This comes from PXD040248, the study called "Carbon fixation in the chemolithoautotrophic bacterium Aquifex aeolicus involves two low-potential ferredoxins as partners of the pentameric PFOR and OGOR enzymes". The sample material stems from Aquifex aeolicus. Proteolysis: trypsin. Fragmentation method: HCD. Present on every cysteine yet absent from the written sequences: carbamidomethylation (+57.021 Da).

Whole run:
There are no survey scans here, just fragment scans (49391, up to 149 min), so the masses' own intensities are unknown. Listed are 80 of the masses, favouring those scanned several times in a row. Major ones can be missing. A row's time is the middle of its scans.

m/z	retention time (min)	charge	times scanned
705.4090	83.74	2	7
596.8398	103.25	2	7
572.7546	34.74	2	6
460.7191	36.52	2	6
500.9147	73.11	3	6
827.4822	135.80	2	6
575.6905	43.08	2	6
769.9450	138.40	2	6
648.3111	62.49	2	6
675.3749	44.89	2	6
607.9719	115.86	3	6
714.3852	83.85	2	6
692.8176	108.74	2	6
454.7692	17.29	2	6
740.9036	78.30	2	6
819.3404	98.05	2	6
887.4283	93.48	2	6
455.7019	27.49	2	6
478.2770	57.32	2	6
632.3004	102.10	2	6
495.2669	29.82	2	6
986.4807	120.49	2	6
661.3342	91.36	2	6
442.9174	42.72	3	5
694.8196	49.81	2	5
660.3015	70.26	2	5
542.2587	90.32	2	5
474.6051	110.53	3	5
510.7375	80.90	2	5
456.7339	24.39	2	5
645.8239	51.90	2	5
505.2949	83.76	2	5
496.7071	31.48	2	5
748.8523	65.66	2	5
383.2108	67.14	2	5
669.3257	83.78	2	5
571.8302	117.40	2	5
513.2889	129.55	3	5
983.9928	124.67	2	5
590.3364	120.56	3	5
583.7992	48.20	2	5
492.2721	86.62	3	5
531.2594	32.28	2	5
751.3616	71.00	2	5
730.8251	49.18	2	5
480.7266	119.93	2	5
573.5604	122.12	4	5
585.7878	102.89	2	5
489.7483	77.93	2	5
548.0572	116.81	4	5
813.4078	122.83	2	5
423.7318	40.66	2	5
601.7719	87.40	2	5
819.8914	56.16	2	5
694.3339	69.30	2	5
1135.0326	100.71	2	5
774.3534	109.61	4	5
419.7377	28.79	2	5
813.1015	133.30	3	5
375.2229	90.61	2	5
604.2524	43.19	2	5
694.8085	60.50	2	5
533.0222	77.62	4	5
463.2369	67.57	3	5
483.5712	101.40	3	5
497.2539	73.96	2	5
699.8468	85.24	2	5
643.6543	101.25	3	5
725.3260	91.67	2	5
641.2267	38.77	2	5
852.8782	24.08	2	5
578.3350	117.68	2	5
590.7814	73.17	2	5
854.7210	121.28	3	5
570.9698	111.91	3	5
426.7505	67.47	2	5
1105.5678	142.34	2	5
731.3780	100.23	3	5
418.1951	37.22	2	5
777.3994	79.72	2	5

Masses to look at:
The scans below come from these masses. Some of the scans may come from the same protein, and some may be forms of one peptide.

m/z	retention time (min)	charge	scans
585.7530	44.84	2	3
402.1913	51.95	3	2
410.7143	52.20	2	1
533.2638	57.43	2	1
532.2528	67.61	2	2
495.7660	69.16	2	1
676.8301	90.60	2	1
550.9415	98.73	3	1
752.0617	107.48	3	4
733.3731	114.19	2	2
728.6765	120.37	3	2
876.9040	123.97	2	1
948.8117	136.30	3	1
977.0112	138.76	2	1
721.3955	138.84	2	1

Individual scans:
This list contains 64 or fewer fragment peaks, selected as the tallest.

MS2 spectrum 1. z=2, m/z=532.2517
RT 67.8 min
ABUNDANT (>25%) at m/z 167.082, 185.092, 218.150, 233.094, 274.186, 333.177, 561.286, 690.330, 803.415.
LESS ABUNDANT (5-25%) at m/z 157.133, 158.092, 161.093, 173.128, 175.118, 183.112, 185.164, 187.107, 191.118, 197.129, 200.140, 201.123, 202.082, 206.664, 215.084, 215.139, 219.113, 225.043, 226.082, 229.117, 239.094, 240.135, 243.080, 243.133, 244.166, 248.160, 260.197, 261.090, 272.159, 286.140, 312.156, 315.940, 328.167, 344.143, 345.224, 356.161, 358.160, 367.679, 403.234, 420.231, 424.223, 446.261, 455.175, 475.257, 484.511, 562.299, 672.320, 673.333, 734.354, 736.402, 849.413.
Sequence: EMIEDIDAK (prob. 99%)
From: Aminotransferase (AspC family) (aspC3, O66737)
Marked peaks: 200.140 (y2-H2O) | 201.123 (y2-NH3) | 215.139 (internal IE-CO) | 218.150 (y2) | 229.117 (internal DI) | 233.094 (a2) | 243.080 (b2-H2O) | 243.133 (internal IE) | 261.090 (b2) | 333.177 (y3) | 344.143 (internal DID) | 356.161 (b3-H2O) | 358.160 (internal IED) | 446.261 (y4) | 561.286 (y5) | 672.320 (y6-H2O) | 690.330 (y6) | 803.415 (y7)

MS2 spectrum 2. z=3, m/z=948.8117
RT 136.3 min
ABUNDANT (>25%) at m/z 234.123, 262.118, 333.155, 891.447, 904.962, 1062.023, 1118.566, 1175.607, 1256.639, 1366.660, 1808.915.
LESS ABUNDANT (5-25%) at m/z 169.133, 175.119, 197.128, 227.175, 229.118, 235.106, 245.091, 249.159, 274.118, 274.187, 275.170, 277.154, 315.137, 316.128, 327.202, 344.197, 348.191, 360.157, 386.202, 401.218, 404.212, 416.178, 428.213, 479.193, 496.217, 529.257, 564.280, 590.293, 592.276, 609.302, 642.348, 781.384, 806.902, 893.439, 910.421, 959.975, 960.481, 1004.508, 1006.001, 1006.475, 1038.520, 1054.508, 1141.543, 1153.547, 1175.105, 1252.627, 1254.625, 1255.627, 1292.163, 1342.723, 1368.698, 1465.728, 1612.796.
Sequence: NFAYLLDAQPVFVNVDKETNYEVR (prob. 99%)
From: Aminotransferase (AspC family) (aspC3, O66737)
Marked peaks: 169.133 (internal PV-CO) | 175.119 (y1) | 197.128 (internal PV) | 227.175 (internal LL) | 229.118 (internal LD) | 234.123 (a2) | 235.106 (internal AY) | 245.091 (b2-NH3) | 249.159 (internal YL-CO) | 262.118 (b2) | 274.187 (y2) | 277.154 (internal YL) | 316.128 (b3-NH3) | 333.155 (b3) | 344.197 (internal PVF) | 348.191 (internal AYL) | 386.202 (y3-NH3) | 428.213 (internal LDAQ) | 479.193 (b4-NH3) | 496.217 (b4) | 592.276 (b5-NH3) | 609.302 (b5) | 781.384 (y6) | 806.902 (y13++) | 904.962 (y15++) | 910.421 (y7) | 960.481 (y16-NH3++) | 1004.508 (y17++) | 1038.520 (y8) | 1062.023 (y18++) | 1118.566 (y19++) | 1153.547 (y9) | 1175.105 (y20++) | 1175.607 (y20++ M+1) | 1256.639 (y21++) | 1292.163 (y22++) | 1366.660 (y11) | 1465.728 (y12) | 1612.796 (y13) | 1808.915 (y15)

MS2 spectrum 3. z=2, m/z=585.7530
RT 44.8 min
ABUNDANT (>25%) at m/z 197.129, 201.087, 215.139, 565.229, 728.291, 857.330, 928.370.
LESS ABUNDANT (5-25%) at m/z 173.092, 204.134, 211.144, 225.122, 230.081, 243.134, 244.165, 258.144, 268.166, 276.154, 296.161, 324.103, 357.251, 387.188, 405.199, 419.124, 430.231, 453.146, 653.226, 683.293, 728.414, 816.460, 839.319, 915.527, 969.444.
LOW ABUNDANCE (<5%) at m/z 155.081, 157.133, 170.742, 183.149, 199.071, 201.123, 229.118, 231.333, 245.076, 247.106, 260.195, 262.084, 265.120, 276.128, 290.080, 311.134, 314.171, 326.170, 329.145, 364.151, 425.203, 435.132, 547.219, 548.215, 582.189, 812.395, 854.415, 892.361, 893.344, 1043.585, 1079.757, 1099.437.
Sequence: ELAEYCEEK (prob. 99%)
From: Aminotransferase (AspC family) (aspC3, O66737)
Marked peaks: 173.092 (internal AE-CO) | 201.087 (internal AE) | 215.139 (a2) | 225.122 (b2-H2O) | 243.134 (b2) | 258.144 (y2-H2O) | 262.084 (internal CE-CO) | 276.154 (y2) | 290.080 (internal CE) | 296.161 (b3-H2O) | 314.171 (b3) | 324.103 (internal YC) | 364.151 (internal AEY) | 387.188 (y3-H2O) | 405.199 (y3) | 419.124 (internal CEE) | 425.203 (b4-H2O) | 435.132 (internal EYC-H2O) | 453.146 (internal EYC) | 547.219 (y4-H2O) | 565.229 (y4) | 582.189 (internal EYCE) | 728.291 (y5) | 839.319 (y6-H2O) | 857.330 (y6) | 928.370 (y7)

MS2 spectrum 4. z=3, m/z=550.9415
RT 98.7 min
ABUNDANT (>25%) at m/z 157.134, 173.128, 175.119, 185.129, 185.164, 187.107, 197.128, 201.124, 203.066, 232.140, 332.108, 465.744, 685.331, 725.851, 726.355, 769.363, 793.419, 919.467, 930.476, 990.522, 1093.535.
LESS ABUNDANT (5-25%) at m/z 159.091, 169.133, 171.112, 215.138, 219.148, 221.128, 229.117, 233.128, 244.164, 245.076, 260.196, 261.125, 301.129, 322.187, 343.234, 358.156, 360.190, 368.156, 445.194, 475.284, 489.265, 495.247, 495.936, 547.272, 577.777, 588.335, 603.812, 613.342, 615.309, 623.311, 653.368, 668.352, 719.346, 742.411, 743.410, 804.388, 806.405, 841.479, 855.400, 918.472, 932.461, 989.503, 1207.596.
Sequence: ISDEIYHGLVYEGR (prob. 99%)
From: Aminotransferase (AspC family) (aspC3, O66737)
Marked peaks: 173.128 (a2) | 175.119 (y1) | 201.124 (b2) | 232.140 (y2) | 332.108 (internal SDE) | 360.190 (y6-NH3++) | 445.194 (b4) | 465.744 (y8++) | 547.272 (y9++) | 603.812 (y10++) | 623.311 (y5) | 725.851 (y12++) | 726.355 (y12++ M+1) | 769.363 (y13++) | 793.419 (y7) | 930.476 (y8) | 1093.535 (y9)

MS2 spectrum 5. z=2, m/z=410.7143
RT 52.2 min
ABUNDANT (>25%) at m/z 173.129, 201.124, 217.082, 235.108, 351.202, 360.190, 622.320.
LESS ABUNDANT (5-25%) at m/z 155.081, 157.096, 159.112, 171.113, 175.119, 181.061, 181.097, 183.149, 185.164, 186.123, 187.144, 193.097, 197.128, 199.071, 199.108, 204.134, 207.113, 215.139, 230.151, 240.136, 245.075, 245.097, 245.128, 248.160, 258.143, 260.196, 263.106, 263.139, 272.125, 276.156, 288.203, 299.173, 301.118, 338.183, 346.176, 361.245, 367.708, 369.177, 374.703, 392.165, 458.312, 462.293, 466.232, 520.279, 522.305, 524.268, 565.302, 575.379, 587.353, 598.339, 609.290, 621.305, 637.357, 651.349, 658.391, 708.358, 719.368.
Sequence: TPGVDFGK (prob. 99%)
From: Aminotransferase (AspC family) (aspC3, O66737)
Marked peaks: 171.113 (a2) | 181.097 (b2-H2O) | 186.123 (y2-H2O) | 199.108 (b2) | 204.134 (y2) | 272.125 (internal GVD) | 351.202 (y3) | 360.190 (y7++) | 369.177 (internal PGVD) | 466.232 (y4) | 565.302 (y5) | 622.320 (y6) | 719.368 (y7)

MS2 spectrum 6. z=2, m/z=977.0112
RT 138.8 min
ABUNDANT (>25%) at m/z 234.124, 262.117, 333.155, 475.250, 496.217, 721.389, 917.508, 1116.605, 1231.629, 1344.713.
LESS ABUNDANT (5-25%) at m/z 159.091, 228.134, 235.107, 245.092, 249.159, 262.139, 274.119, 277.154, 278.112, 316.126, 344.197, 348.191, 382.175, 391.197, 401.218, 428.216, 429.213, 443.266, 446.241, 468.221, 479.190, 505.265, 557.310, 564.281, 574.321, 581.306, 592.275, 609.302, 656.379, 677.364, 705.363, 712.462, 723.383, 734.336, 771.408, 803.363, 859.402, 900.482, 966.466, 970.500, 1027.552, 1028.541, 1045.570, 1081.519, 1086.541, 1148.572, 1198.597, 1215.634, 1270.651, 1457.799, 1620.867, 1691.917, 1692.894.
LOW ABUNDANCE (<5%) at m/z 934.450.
Against scan 2, the neutral mass is about 891.41 Da lighter. Recurring here: that scan's b2, b3, b4 and b5. Moved by the same mass: that scan's y9 to 262.139 (y2 here), y11 to 475.250 (y4 here), y12 to 574.321 (y5 here), y13 to 721.389 (y6 here), y15 to 917.508 (y8 here).
Sequence: NFAYLLDAQPVFVNVDK (prob. 99%)
From: Aminotransferase (AspC family) (aspC3, O66737)
Marked peaks: 234.124 (a2) | 235.107 (internal AY) | 245.092 (b2-NH3) | 249.159 (internal YL-CO) | 262.117 (b2) | 262.139 (y2) | 277.154 (internal YL) | 316.126 (b3-NH3) | 333.155 (b3) | 344.197 (internal PVF) | 348.191 (internal AYL) | 382.175 (internal FAY) | 428.216 (internal LDAQ) | 443.266 (internal PVFV) | 468.221 (a4) | 475.250 (y4) | 479.190 (b4-NH3) | 496.217 (b4) | 505.265 (internal YLLD) | 557.310 (internal PVFVN) | 574.321 (y5) | 581.306 (a5) | 592.275 (b5-NH3) | 609.302 (b5) | 656.379 (internal PVFVNV) | 705.363 (b6-NH3) | 721.389 (y6) | 900.482 (y8-NH3) | 917.508 (y8) | 1027.552 (y9-H2O) | 1028.541 (y9-NH3) | 1045.570 (y9) | 1116.605 (y10) | 1231.629 (y11) | 1344.713 (y12) | 1457.799 (y13) | 1620.867 (y14)

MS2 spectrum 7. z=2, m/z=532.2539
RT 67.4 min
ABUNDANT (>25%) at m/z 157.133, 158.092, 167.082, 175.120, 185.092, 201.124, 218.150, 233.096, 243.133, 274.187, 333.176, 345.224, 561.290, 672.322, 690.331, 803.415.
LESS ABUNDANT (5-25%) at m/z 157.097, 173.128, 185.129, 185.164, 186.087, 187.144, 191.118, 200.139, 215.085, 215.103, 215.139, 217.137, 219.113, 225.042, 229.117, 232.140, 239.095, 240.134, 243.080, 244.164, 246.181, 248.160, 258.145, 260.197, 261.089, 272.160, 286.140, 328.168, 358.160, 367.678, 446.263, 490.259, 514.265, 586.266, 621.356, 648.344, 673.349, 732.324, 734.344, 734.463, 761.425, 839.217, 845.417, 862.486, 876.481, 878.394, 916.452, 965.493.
Same precursor as scan 1 and at about the same time. Shared peaks include that scan's b2, y2, y3, y4, y5, y6 and y7.
Sequence: EMIEDIDAK (prob. 99%)
From: Aminotransferase (AspC family) (aspC3, O66737)
Marked peaks: 200.139 (y2-H2O) | 201.124 (y2-NH3) | 218.150 (y2) | 233.096 (a2) | 243.080 (b2-H2O) | 261.089 (b2) | 333.176 (y3) | 358.160 (internal IED) | 446.263 (y4) | 561.290 (y5) | 672.322 (y6-H2O) | 690.331 (y6) | 803.415 (y7) | 916.452 (y8-H2O)

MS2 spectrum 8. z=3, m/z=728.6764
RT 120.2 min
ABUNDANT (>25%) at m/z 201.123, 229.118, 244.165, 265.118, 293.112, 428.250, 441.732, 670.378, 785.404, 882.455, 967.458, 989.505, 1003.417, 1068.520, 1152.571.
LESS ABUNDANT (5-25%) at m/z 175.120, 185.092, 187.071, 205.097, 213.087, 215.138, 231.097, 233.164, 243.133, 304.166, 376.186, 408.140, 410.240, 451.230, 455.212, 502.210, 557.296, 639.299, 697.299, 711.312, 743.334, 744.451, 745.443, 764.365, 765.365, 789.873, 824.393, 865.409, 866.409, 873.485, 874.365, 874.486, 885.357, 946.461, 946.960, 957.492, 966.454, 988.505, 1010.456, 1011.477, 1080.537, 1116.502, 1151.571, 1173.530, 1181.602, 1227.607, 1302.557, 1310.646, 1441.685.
Sequence: YEDVVHMEIGEPDLEPSPK (prob. 99%)
From: Aminotransferase (AspC family) (aspC3, O66737)
Marked peaks: 185.092 (internal PS) | 187.071 (internal GE) | 201.123 (internal DL-CO) | 213.087 (internal PD) | 215.138 (internal EI-CO) | 229.118 (internal DL) | 243.133 (internal EI) | 244.165 (y2) | 265.118 (a2) | 293.112 (b2) | 408.140 (b3) | 410.240 (y4-H2O) | 428.250 (y4) | 441.732 (y8++) | 451.230 (internal DVVH) | 455.212 (internal EPDL) | 502.210 (b8++) | 557.296 (y5) | 639.299 (internal PDLEPS) | 670.378 (y6) | 743.334 (b6) | 785.404 (y7) | 789.873 (y14++) | 882.455 (y8) | 946.461 (y17++) | 946.960 (y17++ M+1) | 1003.417 (b8) | 1010.456 (b18-H2O++) | 1068.520 (y10) | 1116.502 (b9) | 1173.530 (b10) | 1181.602 (y11) | 1302.557 (b11) | 1310.646 (y12) | 1441.685 (y13)

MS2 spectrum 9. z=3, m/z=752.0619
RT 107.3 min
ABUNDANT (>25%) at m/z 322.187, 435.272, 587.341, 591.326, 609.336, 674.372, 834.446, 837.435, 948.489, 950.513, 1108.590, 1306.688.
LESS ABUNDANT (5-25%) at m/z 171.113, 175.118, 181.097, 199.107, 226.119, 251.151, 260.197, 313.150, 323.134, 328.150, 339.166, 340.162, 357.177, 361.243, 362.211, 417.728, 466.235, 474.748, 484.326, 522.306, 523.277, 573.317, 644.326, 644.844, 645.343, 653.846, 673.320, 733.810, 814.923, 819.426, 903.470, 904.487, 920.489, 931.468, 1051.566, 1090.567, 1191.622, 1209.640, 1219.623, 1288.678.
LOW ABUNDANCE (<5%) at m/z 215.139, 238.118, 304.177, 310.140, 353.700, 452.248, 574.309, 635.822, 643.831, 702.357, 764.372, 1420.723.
Sequence: ALHISSPQNPTGTLYSPETLK (prob. 99%)
From: Aminotransferase (AspC family) (aspC3, O66737)
Marked peaks: 171.113 (internal PT-CO) | 181.097 (internal PT-H2O) | 199.107 (internal PT) | 215.139 (internal TL) | 226.119 (internal PQ) | 251.151 (internal LH) | 260.197 (y2) | 304.177 (b3-H2O) | 310.140 (internal PET-H2O) | 313.150 (internal SPQ) | 322.187 (b3) | 328.150 (internal PET) | 340.162 (internal PQN) | 353.700 (b7++) | 357.177 (internal PTGT) | 361.243 (y3) | 417.728 (b8++) | 435.272 (b4) | 466.235 (b9-NH3++) | 474.748 (b9++) | 522.306 (b5) | 523.277 (b10++) | 587.341 (y5) | 591.326 (b6-H2O) | 609.336 (b6) | 643.831 (b13-H2O++) | 644.326 (b13-NH3++) | 644.844 (y12-H2O++) | 645.343 (y12-H2O++ M+1) | 653.846 (y12++) | 674.372 (y6) | 702.357 (y13-NH3++) | 819.426 (y7-H2O) | 834.446 (b8) | 837.435 (y7) | 920.489 (a9) | 931.468 (b9-NH3) | 948.489 (b9) | 950.513 (y8) | 1051.566 (y9) | 1090.567 (y10-H2O) | 1108.590 (y10) | 1191.622 (y11-H2O) | 1209.640 (y11) | 1288.678 (y12-H2O) | 1306.688 (y12) | 1420.723 (y13)

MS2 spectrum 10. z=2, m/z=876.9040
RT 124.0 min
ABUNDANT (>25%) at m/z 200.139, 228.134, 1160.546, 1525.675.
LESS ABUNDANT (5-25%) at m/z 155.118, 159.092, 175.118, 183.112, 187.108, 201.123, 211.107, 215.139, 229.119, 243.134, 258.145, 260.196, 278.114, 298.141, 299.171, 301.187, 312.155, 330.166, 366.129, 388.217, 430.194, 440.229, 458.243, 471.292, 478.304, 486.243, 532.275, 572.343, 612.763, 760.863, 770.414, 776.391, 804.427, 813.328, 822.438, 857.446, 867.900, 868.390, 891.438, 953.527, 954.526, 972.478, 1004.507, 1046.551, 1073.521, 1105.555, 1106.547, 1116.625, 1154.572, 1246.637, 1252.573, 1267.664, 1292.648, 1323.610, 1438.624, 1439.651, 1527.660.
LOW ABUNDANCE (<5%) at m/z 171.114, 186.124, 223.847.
Sequence: NISDYSTDSYEFALK (prob. 99%)
From: Aminotransferase (AspC family) (aspC3, O66737)
Marked peaks: 183.112 (internal IS-H2O) | 200.139 (a2) | 201.123 (internal IS) | 211.107 (b2-NH3) | 228.134 (b2) | 260.196 (y2) | 298.141 (b3-NH3) | 366.129 (internal SDY) | 430.194 (b4) | 478.304 (y4) | 770.414 (y6) | 857.446 (y7) | 867.900 (p-H2O++) | 868.390 (p-NH3++) | 972.478 (y8) | 1073.521 (y9) | 1160.546 (y10) | 1323.610 (y11) | 1438.624 (y12) | 1525.675 (y13)

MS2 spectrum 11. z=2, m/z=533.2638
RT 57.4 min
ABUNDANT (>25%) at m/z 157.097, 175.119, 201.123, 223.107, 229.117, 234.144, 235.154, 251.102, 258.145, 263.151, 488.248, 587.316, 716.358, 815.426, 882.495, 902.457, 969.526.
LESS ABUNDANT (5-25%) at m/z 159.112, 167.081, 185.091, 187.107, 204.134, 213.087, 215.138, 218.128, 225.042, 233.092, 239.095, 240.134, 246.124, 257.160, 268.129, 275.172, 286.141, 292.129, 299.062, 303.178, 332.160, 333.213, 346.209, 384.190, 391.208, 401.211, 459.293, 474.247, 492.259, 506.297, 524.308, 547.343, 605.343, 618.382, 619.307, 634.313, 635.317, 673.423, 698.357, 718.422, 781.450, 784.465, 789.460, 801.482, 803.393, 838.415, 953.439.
Sequence: YSVEVSPER (prob. 99%)
From: Aminotransferase (AspC family) (aspC3, O66737)
Marked peaks: 175.119 (y1) | 223.107 (a2) | 233.092 (b2-H2O) | 251.102 (b2) | 332.160 (b3-H2O) | 384.190 (y3-NH3) | 401.211 (y3) | 488.248 (y4) | 587.316 (y5) | 716.358 (y6) | 815.426 (y7) | 902.457 (y8)

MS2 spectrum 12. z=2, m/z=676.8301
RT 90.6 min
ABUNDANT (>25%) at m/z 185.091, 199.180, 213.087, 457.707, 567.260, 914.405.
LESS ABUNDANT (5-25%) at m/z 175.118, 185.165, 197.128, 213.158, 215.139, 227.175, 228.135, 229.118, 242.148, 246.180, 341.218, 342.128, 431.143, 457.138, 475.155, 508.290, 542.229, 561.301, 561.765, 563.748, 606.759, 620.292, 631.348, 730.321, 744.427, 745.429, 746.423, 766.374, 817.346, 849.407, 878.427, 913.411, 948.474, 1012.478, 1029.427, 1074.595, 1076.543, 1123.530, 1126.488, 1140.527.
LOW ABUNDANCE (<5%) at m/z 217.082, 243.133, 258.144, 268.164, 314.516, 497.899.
Sequence: ILPDPSYPCYK (prob. 99%)
From: Aminotransferase (AspC family) (aspC3, O66737)
Marked peaks: 185.091 (internal PS) | 199.180 (a2) | 213.087 (internal PD) | 227.175 (b2) | 457.707 (y7++) | 563.748 (y9++) | 567.260 (y4) | 620.292 (y10++) | 730.321 (y5) | 817.346 (y6) | 914.405 (y7) | 1029.427 (y8) | 1126.488 (y9)

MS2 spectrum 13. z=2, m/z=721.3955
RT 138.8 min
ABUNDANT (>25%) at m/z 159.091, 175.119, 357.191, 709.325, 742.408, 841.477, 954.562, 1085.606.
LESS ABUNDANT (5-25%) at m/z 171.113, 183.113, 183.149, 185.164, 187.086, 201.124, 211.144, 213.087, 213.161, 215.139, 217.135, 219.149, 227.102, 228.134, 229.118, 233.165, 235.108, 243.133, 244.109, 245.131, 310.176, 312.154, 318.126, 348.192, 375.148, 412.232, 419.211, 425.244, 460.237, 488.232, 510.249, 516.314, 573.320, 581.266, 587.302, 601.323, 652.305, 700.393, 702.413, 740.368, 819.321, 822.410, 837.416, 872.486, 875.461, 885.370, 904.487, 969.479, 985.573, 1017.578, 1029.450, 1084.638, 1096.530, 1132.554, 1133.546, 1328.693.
Sequence: IGWMIVPEELVR (prob. 99%)
From: Aminotransferase (AspC family) (aspC3, O66737)
Marked peaks: 159.091 (imm(W)) | 171.113 (b2) | 175.119 (y1) | 185.164 (internal IV-CO) | 213.161 (internal IV) | 215.139 (internal EL-CO) | 217.135 (internal MI-CO) | 227.102 (internal PE) | 243.133 (internal EL) | 244.109 (internal GW) | 245.131 (internal MI) | 318.126 (internal WM) | 357.191 (b3) | 375.148 (internal GWM) | 412.232 (y7-H2O++) | 460.237 (a4) | 488.232 (b4) | 516.314 (y4) | 742.408 (y6) | 841.477 (y7) | 954.562 (y8) | 1085.606 (y9) | 1328.693 (y11)
Probable co-eluting peptide: GLGMVLENIDLIR [z=2] - 228.134 (b3) | 872.486 (y7) | 985.573 (y8) | 1084.638 (y9)

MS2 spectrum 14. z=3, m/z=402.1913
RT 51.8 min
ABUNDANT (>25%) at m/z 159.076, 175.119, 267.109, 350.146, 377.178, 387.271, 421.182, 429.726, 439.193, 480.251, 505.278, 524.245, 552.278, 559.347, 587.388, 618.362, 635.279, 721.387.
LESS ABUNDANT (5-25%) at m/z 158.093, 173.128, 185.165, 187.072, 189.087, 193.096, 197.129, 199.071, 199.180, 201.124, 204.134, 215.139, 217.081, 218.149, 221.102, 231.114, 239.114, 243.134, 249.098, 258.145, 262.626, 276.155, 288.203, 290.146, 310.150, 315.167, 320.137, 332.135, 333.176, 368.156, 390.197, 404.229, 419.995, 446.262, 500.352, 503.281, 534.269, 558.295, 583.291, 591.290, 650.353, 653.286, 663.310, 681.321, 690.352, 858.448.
Sequence: EHTALEFSDR (prob. 99%)
From: Aminotransferase (AspC family) (aspC3, O66737)
Marked peaks: 158.093 (y1-NH3) | 175.119 (y1) | 215.139 (internal LE-CO) | 239.114 (a2) | 243.134 (internal LE) | 249.098 (b2-H2O) | 262.626 (y4++) | 267.109 (b2) | 290.146 (y2) | 310.150 (internal HTA) | 350.146 (b3-H2O) | 368.156 (b3) | 377.178 (y3) | 421.182 (b4-H2O) | 439.193 (b4) | 524.245 (y4) | 534.269 (b5-H2O) | 552.278 (b5) | 635.279 (y5-H2O) | 653.286 (y5) | 663.310 (b6-H2O) | 681.321 (b6)

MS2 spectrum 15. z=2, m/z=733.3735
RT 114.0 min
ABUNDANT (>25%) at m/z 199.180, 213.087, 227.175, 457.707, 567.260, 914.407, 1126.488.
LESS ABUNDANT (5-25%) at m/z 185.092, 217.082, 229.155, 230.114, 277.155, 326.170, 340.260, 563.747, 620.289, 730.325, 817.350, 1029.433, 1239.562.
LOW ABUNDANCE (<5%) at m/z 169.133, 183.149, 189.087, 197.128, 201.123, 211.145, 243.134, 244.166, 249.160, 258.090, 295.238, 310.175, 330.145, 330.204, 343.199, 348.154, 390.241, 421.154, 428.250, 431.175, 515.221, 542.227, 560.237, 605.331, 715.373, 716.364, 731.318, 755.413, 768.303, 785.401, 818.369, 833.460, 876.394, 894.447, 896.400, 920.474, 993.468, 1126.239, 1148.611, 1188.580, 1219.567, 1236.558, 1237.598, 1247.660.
Against scan 12, this peptide measures about 113.09 Da heavier. Recurring here: that scan's y5, y6, y7, y7++, y8, y9, y9++ and y10++.
Sequence: IILPDPSYPCYK (prob. 99%)
From: Aminotransferase (AspC family) (aspC3, O66737)
Marked peaks: 183.149 (internal LP-CO) | 185.092 (internal PS) | 199.180 (a2) | 211.145 (internal LP) | 213.087 (internal PD) | 227.175 (b2) | 258.090 (internal PC) | 310.175 (y2) | 326.170 (internal LPD) | 330.145 (internal PSY-H2O) | 340.260 (b3) | 348.154 (internal PSY) | 421.154 (internal YPC) | 457.707 (y7++) | 515.221 (y8++) | 560.237 (internal PDPSY) | 563.747 (y9++) | 567.260 (y4) | 620.289 (y10++) | 730.325 (y5) | 768.303 (internal PSYPCY) | 817.350 (y6) | 896.400 (y7-H2O) | 914.407 (y7) | 1029.433 (y8) | 1126.488 (y9) | 1239.562 (y10)

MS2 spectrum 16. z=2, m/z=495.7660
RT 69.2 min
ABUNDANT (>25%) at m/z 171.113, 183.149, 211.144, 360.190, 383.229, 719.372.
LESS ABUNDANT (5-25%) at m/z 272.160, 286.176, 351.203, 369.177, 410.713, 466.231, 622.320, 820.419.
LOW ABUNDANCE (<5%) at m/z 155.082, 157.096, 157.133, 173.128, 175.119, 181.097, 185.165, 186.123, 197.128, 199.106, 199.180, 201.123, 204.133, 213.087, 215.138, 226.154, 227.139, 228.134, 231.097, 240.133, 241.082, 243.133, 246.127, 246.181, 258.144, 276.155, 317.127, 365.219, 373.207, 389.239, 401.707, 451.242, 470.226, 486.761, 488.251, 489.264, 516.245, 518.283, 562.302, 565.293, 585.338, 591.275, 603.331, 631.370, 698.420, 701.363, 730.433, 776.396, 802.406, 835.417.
Against scan 5, the neutral mass is about 170.10 Da heavier. Recurring here: scan 5's y2, y3, y4, y5, y6, y7 and y7++.
Sequence: AVTPGVDFGK (prob. 99%)
From: Aminotransferase (AspC family) (aspC3, O66737)
Marked peaks: 171.113 (b2) | 186.123 (y2-H2O) | 204.133 (y2) | 272.160 (b3) | 351.203 (y3) | 360.190 (y7++) | 369.177 (internal PGVD) | 401.707 (y8-H2O++) | 410.713 (y8++) | 451.242 (y9-H2O++) | 466.231 (y4) | 486.761 (p-H2O++) | 516.245 (internal PGVDF) | 565.293 (y5) | 622.320 (y6) | 701.363 (y7-H2O) | 719.372 (y7) | 802.406 (y8-H2O) | 820.419 (y8)

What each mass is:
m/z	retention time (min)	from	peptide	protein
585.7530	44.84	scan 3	ELAEYCEEK	aspC3
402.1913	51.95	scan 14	EHTALEFSDR	aspC3
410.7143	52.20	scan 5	TPGVDFGK	aspC3
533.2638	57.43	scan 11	YSVEVSPER	aspC3
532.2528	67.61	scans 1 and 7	EMIEDIDAK	aspC3
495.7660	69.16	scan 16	AVTPGVDFGK	aspC3
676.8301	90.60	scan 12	ILPDPSYPCYK	aspC3
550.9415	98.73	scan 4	ISDEIYHGLVYEGR	aspC3
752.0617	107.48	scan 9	ALHISSPQNPTGTLYSPETLK	aspC3
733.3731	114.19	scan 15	IILPDPSYPCYK	aspC3
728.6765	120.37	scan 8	YEDVVHMEIGEPDLEPSPK	aspC3
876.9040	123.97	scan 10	NISDYSTDSYEFALK	aspC3
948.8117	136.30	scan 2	NFAYLLDAQPVFVNVDKETNYEVR	aspC3
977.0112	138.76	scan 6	NFAYLLDAQPVFVNVDK	aspC3
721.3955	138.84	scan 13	IGWMIVPEELVR	aspC3

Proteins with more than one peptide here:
- Scans 1, 2, 3, 4, 5, 6, 7, 8, 9, 10, 11, 12, 13, 14, 15 and 16: 15 peptides of Aminotransferase (AspC family) (aspC3, O66737). These scans cover residues 22-40, 77-85, 110-145, 147-185, 190-213, 231-242, 309-323 and 331-340 of its 373 residues.